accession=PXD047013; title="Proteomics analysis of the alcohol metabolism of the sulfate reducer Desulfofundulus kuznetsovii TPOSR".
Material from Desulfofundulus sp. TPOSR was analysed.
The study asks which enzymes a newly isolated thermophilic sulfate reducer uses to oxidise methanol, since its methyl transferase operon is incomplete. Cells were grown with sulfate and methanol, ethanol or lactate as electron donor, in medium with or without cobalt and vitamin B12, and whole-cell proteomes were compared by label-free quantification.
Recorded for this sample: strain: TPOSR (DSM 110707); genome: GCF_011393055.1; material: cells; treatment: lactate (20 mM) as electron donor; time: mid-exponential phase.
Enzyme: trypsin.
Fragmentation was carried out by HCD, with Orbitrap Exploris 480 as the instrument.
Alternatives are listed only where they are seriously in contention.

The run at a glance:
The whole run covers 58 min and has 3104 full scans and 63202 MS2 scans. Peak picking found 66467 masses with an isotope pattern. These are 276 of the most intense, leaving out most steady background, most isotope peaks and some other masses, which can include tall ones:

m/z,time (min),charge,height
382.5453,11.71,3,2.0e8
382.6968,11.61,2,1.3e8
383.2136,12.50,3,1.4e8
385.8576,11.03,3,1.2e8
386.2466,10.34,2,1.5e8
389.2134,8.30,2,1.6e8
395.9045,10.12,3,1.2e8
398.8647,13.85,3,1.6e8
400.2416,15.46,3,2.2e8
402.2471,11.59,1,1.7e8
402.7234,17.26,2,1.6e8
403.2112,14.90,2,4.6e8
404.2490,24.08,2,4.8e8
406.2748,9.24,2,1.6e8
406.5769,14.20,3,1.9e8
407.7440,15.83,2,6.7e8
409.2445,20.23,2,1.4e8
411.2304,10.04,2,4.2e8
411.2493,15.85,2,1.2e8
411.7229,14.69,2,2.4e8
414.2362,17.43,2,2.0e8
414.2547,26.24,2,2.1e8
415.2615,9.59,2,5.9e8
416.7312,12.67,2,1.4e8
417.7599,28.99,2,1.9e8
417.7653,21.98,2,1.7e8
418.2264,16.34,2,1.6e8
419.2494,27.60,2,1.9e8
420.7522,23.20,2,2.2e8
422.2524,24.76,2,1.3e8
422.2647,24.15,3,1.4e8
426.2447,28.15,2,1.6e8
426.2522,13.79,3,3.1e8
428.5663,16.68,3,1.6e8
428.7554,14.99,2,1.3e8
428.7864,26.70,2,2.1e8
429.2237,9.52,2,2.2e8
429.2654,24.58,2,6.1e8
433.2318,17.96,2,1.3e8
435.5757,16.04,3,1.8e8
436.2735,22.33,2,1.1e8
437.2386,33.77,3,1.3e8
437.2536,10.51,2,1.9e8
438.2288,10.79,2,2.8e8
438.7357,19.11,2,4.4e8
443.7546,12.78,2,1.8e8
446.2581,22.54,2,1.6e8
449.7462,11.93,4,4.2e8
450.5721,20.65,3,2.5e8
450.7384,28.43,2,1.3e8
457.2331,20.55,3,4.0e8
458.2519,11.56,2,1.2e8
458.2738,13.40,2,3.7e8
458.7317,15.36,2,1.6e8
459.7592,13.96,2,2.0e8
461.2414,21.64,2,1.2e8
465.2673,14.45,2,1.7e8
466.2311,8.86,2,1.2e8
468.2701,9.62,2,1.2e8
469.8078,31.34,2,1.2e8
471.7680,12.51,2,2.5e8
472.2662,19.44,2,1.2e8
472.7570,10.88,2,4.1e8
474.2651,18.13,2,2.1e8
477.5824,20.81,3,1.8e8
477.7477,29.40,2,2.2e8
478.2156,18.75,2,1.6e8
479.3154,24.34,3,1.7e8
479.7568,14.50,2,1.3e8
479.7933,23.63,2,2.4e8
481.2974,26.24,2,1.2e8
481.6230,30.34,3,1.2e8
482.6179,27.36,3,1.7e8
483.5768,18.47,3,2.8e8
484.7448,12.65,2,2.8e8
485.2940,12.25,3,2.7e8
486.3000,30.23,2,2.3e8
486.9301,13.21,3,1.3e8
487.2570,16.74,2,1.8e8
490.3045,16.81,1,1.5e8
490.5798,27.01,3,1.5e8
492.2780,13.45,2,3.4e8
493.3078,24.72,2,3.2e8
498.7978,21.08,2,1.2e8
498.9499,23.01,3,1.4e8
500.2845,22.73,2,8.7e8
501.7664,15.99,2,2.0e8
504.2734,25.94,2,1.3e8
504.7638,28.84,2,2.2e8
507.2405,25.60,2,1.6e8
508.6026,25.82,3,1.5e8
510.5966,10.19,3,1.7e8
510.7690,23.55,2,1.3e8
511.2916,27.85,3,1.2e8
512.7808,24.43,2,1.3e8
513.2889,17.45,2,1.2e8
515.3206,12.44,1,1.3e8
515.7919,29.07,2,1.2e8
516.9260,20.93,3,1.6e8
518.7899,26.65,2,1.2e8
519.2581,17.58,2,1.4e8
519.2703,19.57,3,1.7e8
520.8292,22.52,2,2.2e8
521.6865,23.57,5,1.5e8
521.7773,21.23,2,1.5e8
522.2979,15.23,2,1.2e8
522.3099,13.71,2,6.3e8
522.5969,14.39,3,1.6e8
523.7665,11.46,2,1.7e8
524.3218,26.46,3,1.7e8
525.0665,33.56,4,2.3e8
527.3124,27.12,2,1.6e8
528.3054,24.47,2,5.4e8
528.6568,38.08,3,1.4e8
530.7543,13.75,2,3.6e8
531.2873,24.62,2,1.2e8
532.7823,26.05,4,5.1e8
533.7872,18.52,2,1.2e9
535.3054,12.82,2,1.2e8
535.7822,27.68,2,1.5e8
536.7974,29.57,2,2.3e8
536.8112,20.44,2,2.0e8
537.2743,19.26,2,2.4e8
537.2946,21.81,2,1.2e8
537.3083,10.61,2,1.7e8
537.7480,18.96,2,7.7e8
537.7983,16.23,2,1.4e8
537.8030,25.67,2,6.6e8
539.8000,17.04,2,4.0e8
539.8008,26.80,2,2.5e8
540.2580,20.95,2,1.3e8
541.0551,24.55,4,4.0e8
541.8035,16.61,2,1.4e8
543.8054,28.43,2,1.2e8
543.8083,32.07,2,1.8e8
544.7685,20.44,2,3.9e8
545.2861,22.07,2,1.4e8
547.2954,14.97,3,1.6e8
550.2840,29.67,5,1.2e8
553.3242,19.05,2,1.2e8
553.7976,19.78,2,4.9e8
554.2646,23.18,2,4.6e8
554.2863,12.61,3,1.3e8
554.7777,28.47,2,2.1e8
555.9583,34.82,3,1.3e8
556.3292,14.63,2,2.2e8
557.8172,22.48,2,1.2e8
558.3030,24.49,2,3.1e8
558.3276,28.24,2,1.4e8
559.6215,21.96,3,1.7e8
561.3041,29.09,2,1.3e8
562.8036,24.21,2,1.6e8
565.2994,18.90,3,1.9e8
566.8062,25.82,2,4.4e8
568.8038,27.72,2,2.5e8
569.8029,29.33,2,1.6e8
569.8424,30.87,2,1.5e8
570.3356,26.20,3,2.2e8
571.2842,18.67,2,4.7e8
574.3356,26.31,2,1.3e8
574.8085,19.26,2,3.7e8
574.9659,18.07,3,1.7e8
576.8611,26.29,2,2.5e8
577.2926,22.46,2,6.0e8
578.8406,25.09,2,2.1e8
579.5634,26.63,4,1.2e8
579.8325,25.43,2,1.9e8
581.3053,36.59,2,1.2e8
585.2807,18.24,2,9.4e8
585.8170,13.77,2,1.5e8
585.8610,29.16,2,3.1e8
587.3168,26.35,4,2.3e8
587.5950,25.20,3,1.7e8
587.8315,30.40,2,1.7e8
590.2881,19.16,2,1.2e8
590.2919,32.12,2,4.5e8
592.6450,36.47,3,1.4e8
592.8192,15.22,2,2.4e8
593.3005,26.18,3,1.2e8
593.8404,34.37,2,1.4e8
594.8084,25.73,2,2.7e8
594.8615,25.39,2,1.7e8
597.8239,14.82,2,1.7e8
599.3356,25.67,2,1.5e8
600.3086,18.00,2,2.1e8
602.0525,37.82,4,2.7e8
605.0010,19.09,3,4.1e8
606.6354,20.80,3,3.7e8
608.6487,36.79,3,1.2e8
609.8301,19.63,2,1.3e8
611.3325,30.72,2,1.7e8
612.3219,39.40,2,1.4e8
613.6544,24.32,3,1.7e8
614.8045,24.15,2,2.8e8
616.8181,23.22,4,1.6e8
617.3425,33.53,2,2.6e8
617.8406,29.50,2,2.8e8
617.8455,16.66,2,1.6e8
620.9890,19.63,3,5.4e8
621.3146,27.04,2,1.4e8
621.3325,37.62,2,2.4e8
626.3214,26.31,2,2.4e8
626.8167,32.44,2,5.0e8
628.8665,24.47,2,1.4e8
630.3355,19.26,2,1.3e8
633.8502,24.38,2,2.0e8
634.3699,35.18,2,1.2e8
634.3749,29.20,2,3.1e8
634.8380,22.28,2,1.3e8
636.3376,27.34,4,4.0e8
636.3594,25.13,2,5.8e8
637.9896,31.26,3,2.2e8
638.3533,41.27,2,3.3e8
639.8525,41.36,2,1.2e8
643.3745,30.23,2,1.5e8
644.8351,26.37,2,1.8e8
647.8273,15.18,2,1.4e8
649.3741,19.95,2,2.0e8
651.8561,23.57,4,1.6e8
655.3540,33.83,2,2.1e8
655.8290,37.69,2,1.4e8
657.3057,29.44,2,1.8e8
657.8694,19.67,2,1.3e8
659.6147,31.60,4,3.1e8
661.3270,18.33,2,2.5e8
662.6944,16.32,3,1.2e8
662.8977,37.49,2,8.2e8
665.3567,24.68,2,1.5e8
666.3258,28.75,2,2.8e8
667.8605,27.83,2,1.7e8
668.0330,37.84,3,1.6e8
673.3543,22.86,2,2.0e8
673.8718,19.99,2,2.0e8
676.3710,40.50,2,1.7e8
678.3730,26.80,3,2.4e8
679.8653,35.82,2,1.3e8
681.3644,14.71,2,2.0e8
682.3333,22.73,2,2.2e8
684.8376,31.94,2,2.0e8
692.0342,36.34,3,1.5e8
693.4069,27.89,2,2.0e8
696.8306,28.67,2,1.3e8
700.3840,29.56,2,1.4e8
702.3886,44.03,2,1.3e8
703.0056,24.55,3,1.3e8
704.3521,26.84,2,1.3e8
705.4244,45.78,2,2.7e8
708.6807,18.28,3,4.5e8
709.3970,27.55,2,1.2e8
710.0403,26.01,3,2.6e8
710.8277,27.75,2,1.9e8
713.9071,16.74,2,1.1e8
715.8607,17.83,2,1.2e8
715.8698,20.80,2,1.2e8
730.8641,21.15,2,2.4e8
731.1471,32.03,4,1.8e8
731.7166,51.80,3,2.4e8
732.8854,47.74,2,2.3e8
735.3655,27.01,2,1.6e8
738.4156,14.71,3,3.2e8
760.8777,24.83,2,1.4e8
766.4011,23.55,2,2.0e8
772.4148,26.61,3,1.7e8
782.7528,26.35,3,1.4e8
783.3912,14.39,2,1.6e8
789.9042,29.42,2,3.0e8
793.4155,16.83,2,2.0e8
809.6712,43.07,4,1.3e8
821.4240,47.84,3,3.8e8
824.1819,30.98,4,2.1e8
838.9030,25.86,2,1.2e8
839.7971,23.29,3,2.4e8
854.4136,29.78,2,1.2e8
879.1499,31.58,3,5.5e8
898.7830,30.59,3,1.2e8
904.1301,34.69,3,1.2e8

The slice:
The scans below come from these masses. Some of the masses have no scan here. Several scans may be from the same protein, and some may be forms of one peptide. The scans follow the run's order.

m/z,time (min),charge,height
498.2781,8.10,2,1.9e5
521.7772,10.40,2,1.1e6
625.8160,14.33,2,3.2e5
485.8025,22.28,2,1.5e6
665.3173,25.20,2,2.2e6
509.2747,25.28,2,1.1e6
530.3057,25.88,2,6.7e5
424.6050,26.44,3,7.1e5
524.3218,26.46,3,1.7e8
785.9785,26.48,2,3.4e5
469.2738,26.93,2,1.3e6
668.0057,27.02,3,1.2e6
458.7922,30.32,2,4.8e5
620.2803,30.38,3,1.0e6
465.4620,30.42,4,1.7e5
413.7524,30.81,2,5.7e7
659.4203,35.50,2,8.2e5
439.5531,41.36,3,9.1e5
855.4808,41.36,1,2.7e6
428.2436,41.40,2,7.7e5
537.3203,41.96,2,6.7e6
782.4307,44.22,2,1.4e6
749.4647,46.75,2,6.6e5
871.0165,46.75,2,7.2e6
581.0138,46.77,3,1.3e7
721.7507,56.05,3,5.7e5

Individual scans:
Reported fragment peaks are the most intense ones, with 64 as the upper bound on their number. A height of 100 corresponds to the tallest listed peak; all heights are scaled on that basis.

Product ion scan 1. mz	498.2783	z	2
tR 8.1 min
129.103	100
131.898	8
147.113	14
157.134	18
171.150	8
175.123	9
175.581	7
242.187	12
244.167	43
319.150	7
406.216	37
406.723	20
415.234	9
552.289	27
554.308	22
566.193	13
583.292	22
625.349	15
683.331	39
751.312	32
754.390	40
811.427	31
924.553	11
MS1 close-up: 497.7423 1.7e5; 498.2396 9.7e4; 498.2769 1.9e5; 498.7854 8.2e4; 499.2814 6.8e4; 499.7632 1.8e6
Peptide: ALKMHGGGPK (99%)
Source protein: Formate--tetrahydrofolate ligase (fhs, A0A1M6DXT7, Desulfofundulus thermosubterraneus)
Fragment ions:
| m/z | ion |
|---|---|
| 129.103 | y1-H2O |
| 147.113 | y1 |
| 157.134 | a2 |
| 242.187 | internal-LK |
| 244.167 | y2 |
| 406.216 | y8^2 |
| 415.234 | y5 |
| 552.289 | y6 |
| 683.331 | y7 |
| 811.427 | y8 |

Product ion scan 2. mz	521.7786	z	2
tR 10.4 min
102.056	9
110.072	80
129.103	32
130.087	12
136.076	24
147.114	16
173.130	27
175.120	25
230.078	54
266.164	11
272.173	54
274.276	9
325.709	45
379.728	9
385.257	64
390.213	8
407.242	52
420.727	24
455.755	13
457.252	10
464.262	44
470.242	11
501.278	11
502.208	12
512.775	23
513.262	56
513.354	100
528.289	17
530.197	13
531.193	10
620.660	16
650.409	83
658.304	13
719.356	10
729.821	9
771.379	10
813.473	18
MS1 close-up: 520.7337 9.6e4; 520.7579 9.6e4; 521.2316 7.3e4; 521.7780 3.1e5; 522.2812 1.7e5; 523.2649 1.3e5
Peptide: DNYHKLPR (99%)
Source protein: Tungsten cofactor oxidoreducase radical SAM maturase (SAMN02745219_02400, A0A1M6IQS3, Desulfofundulus thermosubterraneus)
Fragment ions:
| m/z | ion |
|---|---|
| 110.072 | imm. H |
| 136.076 | imm. Y |
| 175.120 | y1 |
| 230.078 | b2 |
| 266.164 | internal-HK |
| 272.173 | y2 |
| 325.709 | y5^2 |
| 385.257 | y3 |
| 407.242 | y6^2 |
| 455.755 | y7-NH3^2 |
| 464.262 | y7^2 |
| 502.208 | a4 |
| 512.775 | precursor-H2O^2 |
| 513.262 | precursor-NH3^2 |
| 513.354 | y4 |
| 530.197 | b4 |
| 650.409 | y5 |
| 658.304 | b5 |
| 771.379 | b6 |
| 813.473 | y6 |

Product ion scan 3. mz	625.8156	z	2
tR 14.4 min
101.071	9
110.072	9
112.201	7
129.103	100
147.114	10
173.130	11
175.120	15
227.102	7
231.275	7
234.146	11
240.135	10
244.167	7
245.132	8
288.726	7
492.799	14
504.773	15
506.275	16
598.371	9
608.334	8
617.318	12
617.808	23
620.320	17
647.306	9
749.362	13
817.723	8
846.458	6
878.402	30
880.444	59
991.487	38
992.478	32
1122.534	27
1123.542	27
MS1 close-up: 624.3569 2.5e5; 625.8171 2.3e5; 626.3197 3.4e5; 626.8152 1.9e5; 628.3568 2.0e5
Peptide: KMIEENPAYR (99%)
Source protein: Formate--tetrahydrofolate ligase (fhs, A0A1M6DXT7, Desulfofundulus thermosubterraneus)
Fragment ions:
| m/z | ion |
|---|---|
| 175.120 | y1 |
| 506.275 | y4 |
| 620.320 | y5 |
| 749.362 | y6 |
| 878.402 | y7 |
| 991.487 | y8 |
| 1122.534 | y9 |
| 1123.542 | y9 M+1 |

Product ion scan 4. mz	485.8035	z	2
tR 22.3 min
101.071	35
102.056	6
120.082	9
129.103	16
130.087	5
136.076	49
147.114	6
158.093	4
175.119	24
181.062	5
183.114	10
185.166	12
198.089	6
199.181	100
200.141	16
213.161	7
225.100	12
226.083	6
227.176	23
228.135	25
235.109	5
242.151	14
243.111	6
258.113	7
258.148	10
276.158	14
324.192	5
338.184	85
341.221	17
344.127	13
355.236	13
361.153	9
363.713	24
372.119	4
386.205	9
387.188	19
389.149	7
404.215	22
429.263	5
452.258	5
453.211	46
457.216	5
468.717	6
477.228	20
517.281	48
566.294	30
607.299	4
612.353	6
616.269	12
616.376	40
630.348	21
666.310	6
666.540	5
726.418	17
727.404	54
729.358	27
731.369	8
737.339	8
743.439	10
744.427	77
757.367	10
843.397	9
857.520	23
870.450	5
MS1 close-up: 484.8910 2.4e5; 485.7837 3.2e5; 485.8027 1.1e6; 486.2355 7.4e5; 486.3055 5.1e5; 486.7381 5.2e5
Peptide: LLQVIQEK (98%)
Source protein: HTH-type transcriptional regulatory protein TyrR (SAMN02745219_03249, A0A1M6LVB2, Desulfofundulus thermosubterraneus)
Fragment ions:
| m/z | ion |
|---|---|
| 101.071 | imm. Q |
| 102.056 | imm. E |
| 129.103 | y1-H2O |
| 130.087 | y1-NH3 |
| 147.114 | y1 |
| 199.181 | a2 |
| 227.176 | b2 |
| 258.148 | y2-H2O |
| 276.158 | y2 |
| 341.221 | internal-LQV |
| 355.236 | b3 |
| 363.713 | y6-H2O^2 |
| 386.205 | y3-H2O |
| 387.188 | y3-NH3 |
| 404.215 | y3 |
| 429.263 | y7^2 |
| 616.376 | y5 |
| 726.418 | y6-H2O |
| 727.404 | y6-NH3 |
| 744.427 | y6 |
| 857.520 | y7 |

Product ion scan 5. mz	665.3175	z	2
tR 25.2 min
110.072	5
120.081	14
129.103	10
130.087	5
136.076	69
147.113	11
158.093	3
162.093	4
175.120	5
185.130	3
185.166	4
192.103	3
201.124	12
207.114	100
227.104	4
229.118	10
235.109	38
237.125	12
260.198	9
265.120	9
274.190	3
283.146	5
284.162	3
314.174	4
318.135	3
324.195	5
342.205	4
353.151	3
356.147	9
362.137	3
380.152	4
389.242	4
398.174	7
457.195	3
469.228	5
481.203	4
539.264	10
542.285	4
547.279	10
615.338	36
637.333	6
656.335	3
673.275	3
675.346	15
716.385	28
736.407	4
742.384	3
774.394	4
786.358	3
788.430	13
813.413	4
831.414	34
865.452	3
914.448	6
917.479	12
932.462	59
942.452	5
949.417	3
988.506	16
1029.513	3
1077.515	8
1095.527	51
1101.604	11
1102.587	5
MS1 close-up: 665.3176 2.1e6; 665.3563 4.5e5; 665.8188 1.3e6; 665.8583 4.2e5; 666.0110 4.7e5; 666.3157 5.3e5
Peptide: SFYTDTPEEIK (99%)
Source protein: Formate--tetrahydrofolate ligase (fhs, A0A1M6DXT7, Desulfofundulus thermosubterraneus)
Fragment ions:
| m/z | ion |
|---|---|
| 120.081 | imm. F |
| 129.103 | y1-H2O |
| 130.087 | y1-NH3 |
| 136.076 | imm. Y |
| 147.113 | y1 |
| 207.114 | a2 |
| 227.104 | internal-PE |
| 235.109 | b2 |
| 237.125 | internal-YT-CO |
| 260.198 | y2 |
| 265.120 | internal-YT |
| 356.147 | internal-PEE |
| 389.242 | y3 |
| 398.174 | b3 |
| 457.195 | internal-TPEE |
| 469.228 | internal-PEEI |
| 539.264 | y9-H2O^2 |
| 615.338 | y5 |
| 716.385 | y6 |
| 831.414 | y7 |
| 914.448 | y8-H2O |
| 932.462 | y8 |
| 1077.515 | y9-H2O |
| 1095.527 | y9 |

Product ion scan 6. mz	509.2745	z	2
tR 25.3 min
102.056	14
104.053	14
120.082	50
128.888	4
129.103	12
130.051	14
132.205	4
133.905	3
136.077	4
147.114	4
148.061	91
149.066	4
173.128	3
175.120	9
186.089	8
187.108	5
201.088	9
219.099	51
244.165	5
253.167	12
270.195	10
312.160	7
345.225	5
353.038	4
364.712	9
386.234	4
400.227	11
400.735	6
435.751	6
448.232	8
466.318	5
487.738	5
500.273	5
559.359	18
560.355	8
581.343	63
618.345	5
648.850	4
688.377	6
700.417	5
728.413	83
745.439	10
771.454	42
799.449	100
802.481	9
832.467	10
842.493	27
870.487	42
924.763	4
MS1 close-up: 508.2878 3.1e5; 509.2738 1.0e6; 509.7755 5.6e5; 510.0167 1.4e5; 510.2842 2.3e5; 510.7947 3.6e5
Peptide: LRPVDFAAE (99%)
Source protein: FAD-dependent oxidoreductase (GFC01_04355, A0A6N7IQQ7, Desulfofundulus thermobenzoicus)
Fragment ions:
| m/z | ion |
|---|---|
| 102.056 | imm. E |
| 120.082 | imm. F |
| 130.051 | y1-H2O |
| 148.061 | y1 |
| 149.066 | y1 M+1 |
| 201.088 | y2-H2O |
| 219.099 | y2 |
| 253.167 | b2-NH3 |
| 270.195 | b2 |
| 312.160 | internal-PVD |
| 364.712 | b6^2 |
| 400.227 | b7^2 |
| 435.751 | b8^2 |
| 466.318 | b4 |
| 500.273 | precursor-H2O^2 |
| 581.343 | b5 |
| 700.417 | a6 |
| 728.413 | b6 |
| 771.454 | a7 |
| 799.449 | b7 |
| 842.493 | a8 |
| 870.487 | b8 |

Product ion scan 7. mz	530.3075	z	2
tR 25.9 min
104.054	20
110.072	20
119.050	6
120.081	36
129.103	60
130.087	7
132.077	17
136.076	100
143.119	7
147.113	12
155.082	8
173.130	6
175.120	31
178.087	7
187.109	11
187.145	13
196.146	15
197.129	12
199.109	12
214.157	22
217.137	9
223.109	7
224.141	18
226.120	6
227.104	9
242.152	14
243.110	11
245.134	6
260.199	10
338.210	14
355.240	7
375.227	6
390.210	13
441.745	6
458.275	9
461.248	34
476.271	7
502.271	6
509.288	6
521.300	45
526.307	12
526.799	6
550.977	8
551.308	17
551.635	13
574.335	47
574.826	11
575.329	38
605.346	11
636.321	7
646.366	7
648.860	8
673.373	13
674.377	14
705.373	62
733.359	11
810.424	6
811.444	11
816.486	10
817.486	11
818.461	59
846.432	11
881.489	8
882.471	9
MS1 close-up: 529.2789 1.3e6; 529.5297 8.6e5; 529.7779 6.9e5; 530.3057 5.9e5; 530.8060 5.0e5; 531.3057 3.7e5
Peptide: QLIMLASQR (90%)
Source protein: HTH-type transcriptional regulatory protein TyrR (SAMN02745219_03249, A0A1M6LVB2, Desulfofundulus thermosubterraneus)
Fragment ions:
| m/z | ion |
|---|---|
| 104.054 | imm. M |
| 175.120 | y1 |
| 214.157 | a2 |
| 224.141 | b2-H2O |
| 242.152 | b2 |
| 338.210 | b3-NH3 |
| 355.240 | b3 |
| 390.210 | y3 |
| 461.248 | y4 |
| 521.300 | precursor-H2O^2 |
| 574.335 | y5 |
| 705.373 | y6 |
| 818.461 | y7 |

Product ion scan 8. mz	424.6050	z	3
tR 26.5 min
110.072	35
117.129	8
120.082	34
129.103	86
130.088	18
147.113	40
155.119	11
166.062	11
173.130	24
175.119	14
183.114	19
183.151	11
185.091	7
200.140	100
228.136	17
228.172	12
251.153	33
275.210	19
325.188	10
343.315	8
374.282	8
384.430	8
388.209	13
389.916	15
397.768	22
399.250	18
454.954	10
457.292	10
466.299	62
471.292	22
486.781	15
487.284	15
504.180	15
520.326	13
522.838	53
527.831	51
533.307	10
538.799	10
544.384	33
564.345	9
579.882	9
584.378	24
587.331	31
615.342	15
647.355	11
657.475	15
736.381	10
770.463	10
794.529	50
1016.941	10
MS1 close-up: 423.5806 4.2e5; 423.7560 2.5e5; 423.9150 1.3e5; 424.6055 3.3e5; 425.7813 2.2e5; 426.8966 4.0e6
Peptide: NLIHHIGIVKK (99%)
Source protein: Formate--tetrahydrofolate ligase (fhs, A0A1M6DXT7, Desulfofundulus thermosubterraneus)
Fragment ions:
| m/z | ion |
|---|---|
| 110.072 | imm. H |
| 129.103 | y1-H2O |
| 130.088 | y1-NH3 |
| 147.113 | y1 |
| 200.140 | a2 |
| 228.136 | b2 |
| 228.172 | internal-VK |
| 251.153 | internal-IH |
| 275.210 | y2 |
| 374.282 | y3 |
| 388.209 | internal-IHH |
| 397.768 | y7^2 |
| 466.299 | y8^2 |
| 522.838 | y9^2 |
| 544.384 | y5 |
| 615.342 | b5 |
| 657.475 | y6 |
| 794.529 | y7 |

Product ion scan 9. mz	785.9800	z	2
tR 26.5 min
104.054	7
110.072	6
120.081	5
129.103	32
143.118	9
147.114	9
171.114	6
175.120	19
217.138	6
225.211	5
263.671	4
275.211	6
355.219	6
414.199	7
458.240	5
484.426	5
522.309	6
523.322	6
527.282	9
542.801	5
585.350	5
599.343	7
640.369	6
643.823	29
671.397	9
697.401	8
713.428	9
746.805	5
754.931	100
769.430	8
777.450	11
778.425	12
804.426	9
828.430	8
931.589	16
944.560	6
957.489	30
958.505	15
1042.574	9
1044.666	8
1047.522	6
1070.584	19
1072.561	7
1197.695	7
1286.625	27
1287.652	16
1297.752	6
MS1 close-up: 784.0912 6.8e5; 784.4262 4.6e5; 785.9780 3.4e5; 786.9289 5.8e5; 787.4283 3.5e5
Relative to scan 8, the neutral mass is about 299.15 Da heavier. Shared peaks include that scan's y1 and y2. Shifted by that mass: scan 8's b2 to 527.282 (b5 here).
Peptide: GIENLIHHIGIVKK (99%)
Source protein: Formate--tetrahydrofolate ligase (fhs, A0A1M6DXT7, Desulfofundulus thermosubterraneus)
Fragment ions:
| m/z | ion |
|---|---|
| 110.072 | imm. H |
| 129.103 | y1-H2O |
| 143.118 | a2 |
| 147.114 | y1 |
| 171.114 | b2 |
| 275.211 | y2 |
| 414.199 | b4 |
| 527.282 | b5 |
| 542.801 | b10^2 |
| 599.343 | b11^2 |
| 640.369 | b6 |
| 777.450 | precursor-NH3^2 |
| 931.589 | y8 |
| 1044.666 | y9 |
| 1197.695 | b11 |

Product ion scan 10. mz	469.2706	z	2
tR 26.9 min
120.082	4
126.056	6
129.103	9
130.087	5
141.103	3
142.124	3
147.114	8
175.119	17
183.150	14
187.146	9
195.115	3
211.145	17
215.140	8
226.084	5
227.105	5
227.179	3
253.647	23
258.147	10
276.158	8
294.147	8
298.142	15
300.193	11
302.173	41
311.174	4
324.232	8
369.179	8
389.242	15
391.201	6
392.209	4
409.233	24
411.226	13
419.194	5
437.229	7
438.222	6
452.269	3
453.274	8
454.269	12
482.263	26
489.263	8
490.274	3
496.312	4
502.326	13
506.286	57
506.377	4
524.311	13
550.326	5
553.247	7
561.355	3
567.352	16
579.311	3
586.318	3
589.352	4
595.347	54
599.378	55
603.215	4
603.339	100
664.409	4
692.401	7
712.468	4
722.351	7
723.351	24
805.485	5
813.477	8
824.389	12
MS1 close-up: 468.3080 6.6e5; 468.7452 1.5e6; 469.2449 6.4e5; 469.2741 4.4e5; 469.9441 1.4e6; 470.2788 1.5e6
Peptide: [-18.0106]-ENLPLLEK (40%)
Source protein: Formate--tetrahydrofolate ligase (fhs, A0A1M6DXT7, Desulfofundulus thermosubterraneus), if the peptide is right
Fragment ions:
| m/z | ion |
|---|---|
| 129.103 | y1-H2O |
| 130.087 | y1-NH3 |
| 147.114 | y1 |
| 226.084 | b2 |
| 258.147 | y2-H2O |
| 276.158 | y2 |
| 300.193 | y5^2 |
| 311.174 | a3 |
| 389.242 | y3 |
| 419.194 | b4-NH3 |
| 502.326 | y4 |
| 599.378 | y5 |
| 712.468 | y6 |

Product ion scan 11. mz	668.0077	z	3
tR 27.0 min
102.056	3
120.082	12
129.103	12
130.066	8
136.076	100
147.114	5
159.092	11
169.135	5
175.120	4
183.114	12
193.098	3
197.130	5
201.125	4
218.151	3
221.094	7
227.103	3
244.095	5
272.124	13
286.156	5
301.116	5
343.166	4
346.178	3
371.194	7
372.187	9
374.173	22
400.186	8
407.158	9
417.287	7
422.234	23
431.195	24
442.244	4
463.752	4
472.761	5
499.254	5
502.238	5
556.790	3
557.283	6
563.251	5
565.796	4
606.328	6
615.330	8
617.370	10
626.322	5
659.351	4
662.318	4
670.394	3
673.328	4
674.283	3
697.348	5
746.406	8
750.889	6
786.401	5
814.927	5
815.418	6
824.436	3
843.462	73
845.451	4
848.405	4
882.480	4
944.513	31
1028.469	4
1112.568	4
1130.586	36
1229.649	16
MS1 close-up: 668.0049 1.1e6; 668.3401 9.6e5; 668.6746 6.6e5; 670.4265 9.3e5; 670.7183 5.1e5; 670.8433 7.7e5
Peptide: [-18.0106]-EVYGADGVVWTPEAEAKAK (75%)
Source protein: Formate--tetrahydrofolate ligase (fhs, A0A1M6DXT7, Desulfofundulus thermosubterraneus), if the peptide is right
Fragment ions:
| m/z | ion |
|---|---|
| 102.056 | imm. E |
| 129.103 | y1-H2O |
| 136.076 | imm. Y |
| 147.114 | y1 |
| 159.092 | imm. W |
| 183.114 | a2 |
| 193.098 | b2-H2O |
| 201.125 | y2-NH3 |
| 218.151 | y2 |
| 221.094 | internal-YG |
| 227.103 | internal-PE |
| 244.095 | internal-GAD |
| 272.124 | internal-DGV |
| 286.156 | internal-VW |
| 301.116 | internal-GADG |
| 343.166 | internal-ADGV |
| 346.178 | a3 |
| 371.194 | internal-DGVV |
| 374.173 | b3 |
| 407.158 | internal-YGAD |
| 417.287 | y4 |
| 422.234 | y8^2 |
| 431.195 | b4 |
| 442.244 | internal-GVVW |
| 463.752 | y9-H2O^2 |
| 472.761 | y9^2 |
| 502.238 | b5 |
| 556.790 | y10-H2O^2 |
| 557.283 | y10-NH3^2 |
| 565.796 | y10^2 |
| 606.328 | y11-H2O^2 |
| 615.330 | y11^2 |
| 617.370 | y6 |
| 626.322 | internal-PEAEAK |
| 662.318 | precursor-NH3^3 |
| 674.283 | b7 |
| 746.406 | y7 |
| 750.889 | y14^2 |
| 786.401 | y15^2 |
| 814.927 | y16^2 |
| 843.462 | y8 |
| 944.513 | y9 |
| 1112.568 | y10-H2O |
| 1130.586 | y10 |
| 1229.649 | y11 |

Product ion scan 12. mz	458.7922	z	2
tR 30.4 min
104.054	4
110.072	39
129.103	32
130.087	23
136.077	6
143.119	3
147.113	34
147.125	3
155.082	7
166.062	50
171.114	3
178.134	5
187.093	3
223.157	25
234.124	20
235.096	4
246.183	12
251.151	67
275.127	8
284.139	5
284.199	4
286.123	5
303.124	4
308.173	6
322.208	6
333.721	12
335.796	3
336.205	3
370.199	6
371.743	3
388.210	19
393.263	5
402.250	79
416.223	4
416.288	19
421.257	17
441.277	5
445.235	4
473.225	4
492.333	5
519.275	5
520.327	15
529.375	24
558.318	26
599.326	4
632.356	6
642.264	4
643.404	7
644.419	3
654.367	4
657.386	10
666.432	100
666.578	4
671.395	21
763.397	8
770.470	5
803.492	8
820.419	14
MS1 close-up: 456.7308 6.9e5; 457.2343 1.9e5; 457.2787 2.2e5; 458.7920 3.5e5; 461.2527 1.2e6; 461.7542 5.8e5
Peptide: IHHIGIVK (99%)
Source protein: Formate--tetrahydrofolate ligase (fhs, A0A1M6DXT7, Desulfofundulus thermosubterraneus)
Fragment ions:
| m/z | ion |
|---|---|
| 110.072 | imm. H |
| 129.103 | y1-H2O |
| 130.087 | y1-NH3 |
| 143.119 | internal-IG-CO |
| 147.113 | y1 |
| 171.114 | internal-IG |
| 223.157 | a2 |
| 246.183 | y2 |
| 251.151 | b2 |
| 275.127 | internal-HH |
| 284.199 | internal-IGI |
| 308.173 | internal-HIG |
| 333.721 | y6^2 |
| 336.205 | b6^2 |
| 370.199 | b3-H2O |
| 388.210 | b3 |
| 402.250 | y7^2 |
| 416.288 | y4 |
| 421.257 | internal-HIGI |
| 445.235 | internal-HHIG |
| 529.375 | y5 |
| 558.318 | b5 |
| 643.404 | a6 |
| 666.432 | y6 |
| 671.395 | b6 |
| 770.470 | b7 |
| 803.492 | y7 |

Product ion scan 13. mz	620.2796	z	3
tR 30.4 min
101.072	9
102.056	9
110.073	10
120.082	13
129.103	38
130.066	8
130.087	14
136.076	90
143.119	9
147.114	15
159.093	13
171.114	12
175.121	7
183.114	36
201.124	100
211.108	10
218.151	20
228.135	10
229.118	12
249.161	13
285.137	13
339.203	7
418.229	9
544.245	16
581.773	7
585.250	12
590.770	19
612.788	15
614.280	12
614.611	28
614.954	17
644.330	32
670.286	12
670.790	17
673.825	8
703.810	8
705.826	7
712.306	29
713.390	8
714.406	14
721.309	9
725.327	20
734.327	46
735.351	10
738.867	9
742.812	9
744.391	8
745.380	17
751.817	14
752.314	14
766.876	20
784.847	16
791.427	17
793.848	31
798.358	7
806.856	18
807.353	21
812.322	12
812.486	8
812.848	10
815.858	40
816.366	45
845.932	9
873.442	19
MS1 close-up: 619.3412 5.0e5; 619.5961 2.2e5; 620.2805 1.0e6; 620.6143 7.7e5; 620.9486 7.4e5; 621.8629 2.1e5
Peptide: EVYGADGVVWTPEAEAK + a calcium ion in place of two protons (+37.947 Da) (site open) (90%)
Source protein: Formate--tetrahydrofolate ligase (fhs, A0A1M6DXT7, Desulfofundulus thermosubterraneus)
Fragment ions:
| m/z | ion |
|---|---|
| 102.056 | a1 |
| 129.103 | y1-H2O |
| 130.087 | y1-NH3 |
| 136.076 | imm. Y |
| 147.114 | y1 |
| 159.093 | imm. W |
| 201.124 | a2 |
| 211.108 | b2-H2O |
| 218.151 | y2 |
| 229.118 | b2 |
| 418.229 | y4 |
| 544.245 | y15^3 |
| 614.280 | precursor-H2O^3 |
| 614.611 | precursor-NH3^3 |
| 644.330 | y6 |
| 670.286 | y12^2 |
| 670.790 | y12^2 M+1 |
| 705.826 | y13^2 |
| 725.327 | y14-H2O^2 |
| 734.327 | y14^2 |
| 745.380 | y7 |
| 806.856 | y15-H2O^2 |
| 807.353 | y15-NH3^2 |
| 815.858 | y15^2 |
| 816.366 | y15^2 M+1 |

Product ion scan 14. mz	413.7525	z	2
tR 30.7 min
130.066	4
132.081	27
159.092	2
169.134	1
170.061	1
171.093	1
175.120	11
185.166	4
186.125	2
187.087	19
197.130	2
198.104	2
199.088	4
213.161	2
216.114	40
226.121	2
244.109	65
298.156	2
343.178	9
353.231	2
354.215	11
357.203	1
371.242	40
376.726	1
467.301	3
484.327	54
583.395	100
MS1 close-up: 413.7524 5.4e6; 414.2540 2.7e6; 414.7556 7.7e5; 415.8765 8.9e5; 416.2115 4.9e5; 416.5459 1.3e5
Peptide: GWVLPVR (98%)
Source protein: Formate--tetrahydrofolate ligase (fhs, A0A1M6DXT7, Desulfofundulus thermosubterraneus)
Fragment ions:
| m/z | ion |
|---|---|
| 159.092 | imm. W |
| 169.134 | internal-PV-CO |
| 175.120 | y1 |
| 185.166 | internal-VL-CO |
| 197.130 | internal-PV |
| 213.161 | internal-VL |
| 216.114 | a2 |
| 244.109 | b2 |
| 343.178 | b3 |
| 353.231 | y3-H2O |
| 354.215 | y3-NH3 |
| 371.242 | y3 |
| 376.726 | y6-NH3^2 |
| 467.301 | y4-NH3 |
| 484.327 | y4 |
| 583.395 | y5 |

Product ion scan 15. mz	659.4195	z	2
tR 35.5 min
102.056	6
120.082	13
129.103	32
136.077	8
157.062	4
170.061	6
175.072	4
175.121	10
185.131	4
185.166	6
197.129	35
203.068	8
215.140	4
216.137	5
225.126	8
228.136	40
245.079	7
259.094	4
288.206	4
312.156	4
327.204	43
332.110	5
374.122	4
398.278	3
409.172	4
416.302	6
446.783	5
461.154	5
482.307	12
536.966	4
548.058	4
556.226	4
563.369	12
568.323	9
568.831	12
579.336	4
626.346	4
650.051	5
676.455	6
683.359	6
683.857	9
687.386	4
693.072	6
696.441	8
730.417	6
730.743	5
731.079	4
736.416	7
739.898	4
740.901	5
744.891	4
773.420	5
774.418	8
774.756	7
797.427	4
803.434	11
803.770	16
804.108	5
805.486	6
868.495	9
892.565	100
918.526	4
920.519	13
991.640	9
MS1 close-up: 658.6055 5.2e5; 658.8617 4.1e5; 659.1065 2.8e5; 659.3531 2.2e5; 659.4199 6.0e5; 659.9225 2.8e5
Peptide: LNVVPVTIPPLR (99%)
Source protein: HTH-type transcriptional regulatory protein TyrR (SAMN02745219_03249, A0A1M6LVB2, Desulfofundulus thermosubterraneus)
Fragment ions:
| m/z | ion |
|---|---|
| 175.121 | y1 |
| 228.136 | b2 |
| 288.206 | y2 |
| 327.204 | b3 |
| 446.783 | y8^2 |
| 482.307 | y4 |
| 696.441 | y6 |
| 892.565 | y8 |
| 991.640 | y9 |

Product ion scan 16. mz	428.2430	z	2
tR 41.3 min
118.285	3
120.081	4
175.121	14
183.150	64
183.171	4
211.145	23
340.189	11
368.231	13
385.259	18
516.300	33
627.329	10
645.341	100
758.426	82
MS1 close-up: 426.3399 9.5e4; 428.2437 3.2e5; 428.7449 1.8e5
Peptide: PLEMPLR (99%)
Source protein: Formate--tetrahydrofolate ligase (fhs, A0A1M6DXT7, Desulfofundulus thermosubterraneus)
Fragment ions:
| m/z | ion |
|---|---|
| 175.121 | y1 |
| 183.150 | a2 |
| 211.145 | b2 |
| 340.189 | b3 |
| 368.231 | y3-NH3 |
| 385.259 | y3 |
| 516.300 | y4 |
| 627.329 | y5-H2O |
| 645.341 | y5 |
| 758.426 | y6 |

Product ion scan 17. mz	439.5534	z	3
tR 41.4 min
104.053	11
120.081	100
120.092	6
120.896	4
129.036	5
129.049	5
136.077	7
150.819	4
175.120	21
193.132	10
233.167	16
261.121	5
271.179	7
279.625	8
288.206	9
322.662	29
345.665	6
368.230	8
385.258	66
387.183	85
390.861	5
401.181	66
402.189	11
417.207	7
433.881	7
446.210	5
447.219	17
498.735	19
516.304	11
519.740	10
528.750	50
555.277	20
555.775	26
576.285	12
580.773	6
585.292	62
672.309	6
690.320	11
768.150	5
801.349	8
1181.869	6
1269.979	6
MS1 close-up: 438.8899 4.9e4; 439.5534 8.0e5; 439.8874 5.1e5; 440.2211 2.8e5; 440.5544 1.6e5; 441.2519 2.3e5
Compared with scan 16, the neutral mass is about 461.17 Da heavier. The peaks in common include that scan's y1, y3 and y4. Moved by the same mass: that scan's b3 to 801.349 (b6 here).
Peptide: FLYPLEMPLR, carrying a calcium ion in place of two protons (+37.947 Da) at an undetermined site (90%)
Source protein: Formate--tetrahydrofolate ligase (fhs, A0A1M6DXT7, Desulfofundulus thermosubterraneus)
Fragment ions:
| m/z | ion |
|---|---|
| 104.053 | imm. M |
| 120.081 | imm. F |
| 136.077 | imm. Y |
| 175.120 | y1 |
| 193.132 | y3^2 |
| 233.167 | a2 |
| 271.179 | y2-NH3 |
| 288.206 | y2 |
| 368.230 | y3-NH3 |
| 385.258 | y3 |
| 433.881 | precursor-NH3^3 |
| 447.219 | y7^2 |
| 516.304 | y4 |
| 519.740 | y8-H2O^2 |
| 528.750 | y8^2 |
| 576.285 | y9-H2O^2 |
| 585.292 | y9^2 |
| 801.349 | b6 |

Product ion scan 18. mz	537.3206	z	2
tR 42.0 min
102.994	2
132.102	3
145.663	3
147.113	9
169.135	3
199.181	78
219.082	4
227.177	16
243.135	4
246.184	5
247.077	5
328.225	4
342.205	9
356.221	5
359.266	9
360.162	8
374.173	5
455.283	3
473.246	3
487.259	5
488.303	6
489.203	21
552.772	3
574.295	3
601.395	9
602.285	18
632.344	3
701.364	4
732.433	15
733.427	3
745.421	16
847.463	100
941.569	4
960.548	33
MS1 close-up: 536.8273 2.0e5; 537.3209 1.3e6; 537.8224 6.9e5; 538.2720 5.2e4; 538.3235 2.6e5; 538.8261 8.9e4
Peptide: LLDMLELVK (99%)
Source protein: Tungsten cofactor oxidoreducase radical SAM maturase (SAMN02745219_02400, A0A1M6IQS3, Desulfofundulus thermosubterraneus)
Fragment ions:
| m/z | ion |
|---|---|
| 147.113 | y1 |
| 199.181 | a2 |
| 219.082 | internal-DM-CO |
| 227.177 | b2 |
| 243.135 | internal-LE |
| 246.184 | y2 |
| 247.077 | internal-DM |
| 342.205 | b3 |
| 356.221 | internal-LEL |
| 359.266 | y3 |
| 360.162 | internal-LDM |
| 374.173 | internal-MLE |
| 473.246 | b4 |
| 487.259 | internal-MLEL |
| 489.203 | internal-DMLE |
| 601.395 | y5 |
| 732.433 | y6 |
| 847.463 | y7 |
| 960.548 | y8 |

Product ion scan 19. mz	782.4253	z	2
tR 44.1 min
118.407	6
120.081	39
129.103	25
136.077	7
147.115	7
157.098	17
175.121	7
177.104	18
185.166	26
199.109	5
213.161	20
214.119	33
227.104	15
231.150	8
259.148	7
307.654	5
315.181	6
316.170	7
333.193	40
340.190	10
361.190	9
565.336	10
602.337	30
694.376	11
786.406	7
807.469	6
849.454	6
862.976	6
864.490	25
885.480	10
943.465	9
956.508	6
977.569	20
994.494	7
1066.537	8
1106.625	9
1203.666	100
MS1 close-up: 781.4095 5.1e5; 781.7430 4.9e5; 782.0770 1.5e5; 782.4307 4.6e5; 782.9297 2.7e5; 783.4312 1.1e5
Peptide: GVGFPELGIEFVATK (99%)
Source protein: Tungsten cofactor oxidoreducase radical SAM maturase (SAMN02745219_02400, A0A1M6IQS3, Desulfofundulus thermosubterraneus)
Fragment ions:
| m/z | ion |
|---|---|
| 120.081 | imm. F |
| 129.103 | a2 |
| 147.115 | y1 |
| 157.098 | b2 |
| 199.109 | internal-PE-CO |
| 214.119 | b3 |
| 227.104 | internal-PE |
| 333.193 | a4 |
| 340.190 | internal-PEL |
| 361.190 | b4 |
| 565.336 | y5 |
| 602.337 | y11^2 |
| 694.376 | y6 |
| 807.469 | y7 |
| 864.490 | y8 |
| 977.569 | y9 |
| 1106.625 | y10 |
| 1203.666 | y11 |

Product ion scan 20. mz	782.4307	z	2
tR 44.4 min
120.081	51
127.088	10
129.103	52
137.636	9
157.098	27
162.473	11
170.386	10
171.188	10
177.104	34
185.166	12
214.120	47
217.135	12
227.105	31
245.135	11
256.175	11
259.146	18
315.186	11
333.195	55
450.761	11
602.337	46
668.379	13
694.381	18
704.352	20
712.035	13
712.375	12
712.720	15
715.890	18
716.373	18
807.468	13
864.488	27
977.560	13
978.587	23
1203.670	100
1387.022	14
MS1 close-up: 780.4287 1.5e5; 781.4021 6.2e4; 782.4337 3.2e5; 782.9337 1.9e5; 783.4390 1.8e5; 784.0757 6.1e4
Same precursor as scan 19 and at about the same time. Shared peaks include scan 19's b2, b3, y6, y7, y8, y11 and y11^2.
Peptide: GVGFPELGIEFVATK (99%)
Source protein: Tungsten cofactor oxidoreducase radical SAM maturase (SAMN02745219_02400, A0A1M6IQS3, Desulfofundulus thermosubterraneus)
Fragment ions:
| m/z | ion |
|---|---|
| 120.081 | imm. F |
| 129.103 | a2 |
| 157.098 | b2 |
| 214.120 | b3 |
| 227.105 | internal-PE |
| 602.337 | y11^2 |
| 694.381 | y6 |
| 807.468 | y7 |
| 864.488 | y8 |
| 1203.670 | y11 |

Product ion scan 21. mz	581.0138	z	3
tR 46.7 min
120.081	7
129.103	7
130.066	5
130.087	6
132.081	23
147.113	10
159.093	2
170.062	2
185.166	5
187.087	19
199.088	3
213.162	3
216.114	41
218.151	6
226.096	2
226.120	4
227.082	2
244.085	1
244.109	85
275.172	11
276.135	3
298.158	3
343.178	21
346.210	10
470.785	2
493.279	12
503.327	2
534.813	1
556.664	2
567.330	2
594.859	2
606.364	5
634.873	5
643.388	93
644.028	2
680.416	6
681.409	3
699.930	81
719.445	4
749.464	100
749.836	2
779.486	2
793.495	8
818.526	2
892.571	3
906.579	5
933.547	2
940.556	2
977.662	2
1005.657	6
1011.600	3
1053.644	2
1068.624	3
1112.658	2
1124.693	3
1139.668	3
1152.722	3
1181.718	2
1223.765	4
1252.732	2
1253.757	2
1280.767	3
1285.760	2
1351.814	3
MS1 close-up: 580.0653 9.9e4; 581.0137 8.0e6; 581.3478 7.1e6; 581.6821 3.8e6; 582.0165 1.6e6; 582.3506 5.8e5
Relative to scan 14, this peptide measures about 914.53 Da heavier. Shared peaks include that scan's b2 and b3. Moved by the same mass: that scan's y3 to 1285.760 (y12 here).
Peptide: GWVLPVRDVLIFAGAK (99%)
Source protein: Formate--tetrahydrofolate ligase (fhs, A0A1M6DXT7, Desulfofundulus thermosubterraneus)
Fragment ions:
| m/z | ion |
|---|---|
| 120.081 | imm. F |
| 129.103 | y1-H2O |
| 130.087 | y1-NH3 |
| 147.113 | y1 |
| 159.093 | imm. W |
| 185.166 | internal-VL-CO |
| 213.162 | internal-VL |
| 216.114 | a2 |
| 218.151 | y2 |
| 226.096 | b2-H2O |
| 244.109 | b2 |
| 275.172 | y3 |
| 276.135 | internal-FAG |
| 343.178 | b3 |
| 346.210 | y4 |
| 493.279 | y5 |
| 567.330 | internal-PVRDV |
| 594.859 | y11^2 |
| 606.364 | y6 |
| 634.873 | y12-NH3^2 |
| 643.388 | y12^2 |
| 680.416 | internal-PVRDVL |
| 699.930 | y13^2 |
| 719.445 | y7 |
| 749.464 | y14^2 |
| 933.547 | y9 |
| 1285.760 | y12 |

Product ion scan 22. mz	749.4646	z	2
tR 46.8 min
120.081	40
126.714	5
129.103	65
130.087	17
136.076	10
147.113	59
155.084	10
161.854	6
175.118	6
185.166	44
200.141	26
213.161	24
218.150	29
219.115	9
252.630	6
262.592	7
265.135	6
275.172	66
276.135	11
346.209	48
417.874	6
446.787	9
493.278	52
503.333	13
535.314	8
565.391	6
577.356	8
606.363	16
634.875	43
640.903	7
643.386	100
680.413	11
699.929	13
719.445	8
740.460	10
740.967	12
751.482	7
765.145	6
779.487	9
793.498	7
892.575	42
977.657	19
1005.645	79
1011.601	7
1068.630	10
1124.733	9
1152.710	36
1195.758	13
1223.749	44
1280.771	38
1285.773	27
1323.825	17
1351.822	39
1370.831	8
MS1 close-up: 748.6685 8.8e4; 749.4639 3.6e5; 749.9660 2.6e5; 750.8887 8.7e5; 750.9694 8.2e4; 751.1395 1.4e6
Against scan 21, this peptide measures about 243.10 Da lighter. The two peak together, so the shorter may have broken off the longer in the ion source. Recurring here: scan 21's y3, y4, y5, y6, y7, y12, y12^2 and y13^2.
Peptide: VLPVRDVLIFAGAK (99%)
Source protein: Formate--tetrahydrofolate ligase (fhs, A0A1M6DXT7, Desulfofundulus thermosubterraneus)
Fragment ions:
| m/z | ion |
|---|---|
| 120.081 | imm. F |
| 129.103 | y1-H2O |
| 130.087 | y1-NH3 |
| 147.113 | y1 |
| 185.166 | a2 |
| 200.141 | y2-H2O |
| 213.161 | b2 |
| 218.150 | y2 |
| 219.115 | internal-FA |
| 275.172 | y3 |
| 276.135 | internal-FAG |
| 346.209 | y4 |
| 446.787 | b8^2 |
| 493.278 | y5 |
| 503.333 | b9^2 |
| 565.391 | b5 |
| 606.363 | y6 |
| 634.875 | y12-NH3^2 |
| 643.386 | y12^2 |
| 680.413 | b6 |
| 699.929 | y13^2 |
| 719.445 | y7 |
| 740.460 | precursor-H2O^2 |
| 740.967 | precursor-H2O^2 M+1 |
| 751.482 | a7 |
| 779.487 | b7 |
| 892.575 | b8 |
| 977.657 | a9 |
| 1005.645 | b9 |
| 1152.710 | b10 |
| 1195.758 | a11 |
| 1223.749 | b11 |
| 1280.771 | b12 |
| 1285.773 | y12 |
| 1323.825 | a13 |
| 1351.822 | b13 |

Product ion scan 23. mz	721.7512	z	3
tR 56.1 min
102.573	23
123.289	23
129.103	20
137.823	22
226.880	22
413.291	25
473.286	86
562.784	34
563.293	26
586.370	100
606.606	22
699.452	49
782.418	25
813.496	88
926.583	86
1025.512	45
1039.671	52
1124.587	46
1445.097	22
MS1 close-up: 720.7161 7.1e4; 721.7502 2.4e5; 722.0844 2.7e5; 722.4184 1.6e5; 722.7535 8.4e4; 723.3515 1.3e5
Peptide: VAANGQQLDQVLINLLLNAR (90%)
Source protein: histidine kinase (SAMN02745219_01165, A0A1M6EAU4, Desulfofundulus thermosubterraneus)
Fragment ions:
| m/z | ion |
|---|---|
| 473.286 | y4 |
| 586.370 | y5 |
| 699.452 | y6 |
| 782.418 | b8 |
| 813.496 | y7 |
| 926.583 | y8 |
| 1025.512 | b10 |
| 1039.671 | y9 |
| 1124.587 | b11 |

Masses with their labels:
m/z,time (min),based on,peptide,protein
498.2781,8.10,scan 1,ALKMHGGGPK,fhs
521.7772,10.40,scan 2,DNYHKLPR,Tungsten cofactor oxidoreducase radical SAM maturase (A0A1M6IQS3)
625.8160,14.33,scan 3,KMIEENPAYR,fhs
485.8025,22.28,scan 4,LLQVIQEK,HTH-type transcriptional regulatory protein TyrR (A0A1M6LVB2)
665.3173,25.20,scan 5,SFYTDTPEEIK,fhs
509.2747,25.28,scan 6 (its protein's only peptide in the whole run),LRPVDFAAE,FAD-dependent oxidoreductase (A0A6N7IQQ7) (rests on one peptide)
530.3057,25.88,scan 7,QLIMLASQR,HTH-type transcriptional regulatory protein TyrR (A0A1M6LVB2)
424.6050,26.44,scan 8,NLIHHIGIVKK,fhs
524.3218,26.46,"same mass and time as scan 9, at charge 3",GIENLIHHIGIVKK,fhs
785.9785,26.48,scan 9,GIENLIHHIGIVKK,fhs
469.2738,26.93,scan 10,[-18.0106]-ENLPLLEK (only a guess),"fhs, if the peptide is right"
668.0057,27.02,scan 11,[-18.0106]-EVYGADGVVWTPEAEAKAK (uncertain),"fhs, if the peptide is right"
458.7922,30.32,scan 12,IHHIGIVK,fhs
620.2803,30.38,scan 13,EVYGADGVVWTPEAEAK with a calcium ion in place of two protons (+37.947 Da); the site is not settled,fhs
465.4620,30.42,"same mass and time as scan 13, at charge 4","EVYGADGVVWTPEAEAK, carrying a calcium ion in place of two protons (+37.947 Da) at an undetermined site",fhs
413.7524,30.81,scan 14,GWVLPVR,fhs
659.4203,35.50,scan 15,LNVVPVTIPPLR,HTH-type transcriptional regulatory protein TyrR (A0A1M6LVB2)
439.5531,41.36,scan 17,FLYPLEMPLR + a calcium ion in place of two protons (+37.947 Da) (site open),fhs
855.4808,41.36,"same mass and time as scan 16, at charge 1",PLEMPLR,fhs
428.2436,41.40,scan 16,PLEMPLR,fhs
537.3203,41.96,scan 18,LLDMLELVK,Tungsten cofactor oxidoreducase radical SAM maturase (A0A1M6IQS3)
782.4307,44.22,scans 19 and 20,GVGFPELGIEFVATK,Tungsten cofactor oxidoreducase radical SAM maturase (A0A1M6IQS3)
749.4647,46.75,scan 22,VLPVRDVLIFAGAK,fhs
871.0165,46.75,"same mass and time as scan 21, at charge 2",GWVLPVRDVLIFAGAK,fhs
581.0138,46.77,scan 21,GWVLPVRDVLIFAGAK,fhs
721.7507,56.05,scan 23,VAANGQQLDQVLINLLLNAR,histidine kinase (A0A1M6EAU4)

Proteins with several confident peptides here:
- Scans 1, 3, 5, 8, 9, 12, 13, 14, 16, 17, 21 and 22: 12 peptides of Formate--tetrahydrofolate ligase (fhs, A0A1M6DXT7, Desulfofundulus thermosubterraneus). These scans cover residues 354-363, 385-398, 409-419, 464-473, 482-498, 500-509 and 534-549 of its 586 residues. Scans 10 and 11 may belong here too.
- Scans 2, 18, 19 and 20: 3 peptides of Tungsten cofactor oxidoreducase radical SAM maturase (SAMN02745219_02400, A0A1M6IQS3, Desulfofundulus thermosubterraneus). These scans cover residues 127-135 and 205-227 of its 404 residues.
- Scans 4, 7 and 15: 3 peptides of HTH-type transcriptional regulatory protein TyrR (SAMN02745219_03249, A0A1M6LVB2, Desulfofundulus thermosubterraneus). These scans cover residues 361-368, 410-421 and 522-530 of its 572 residues.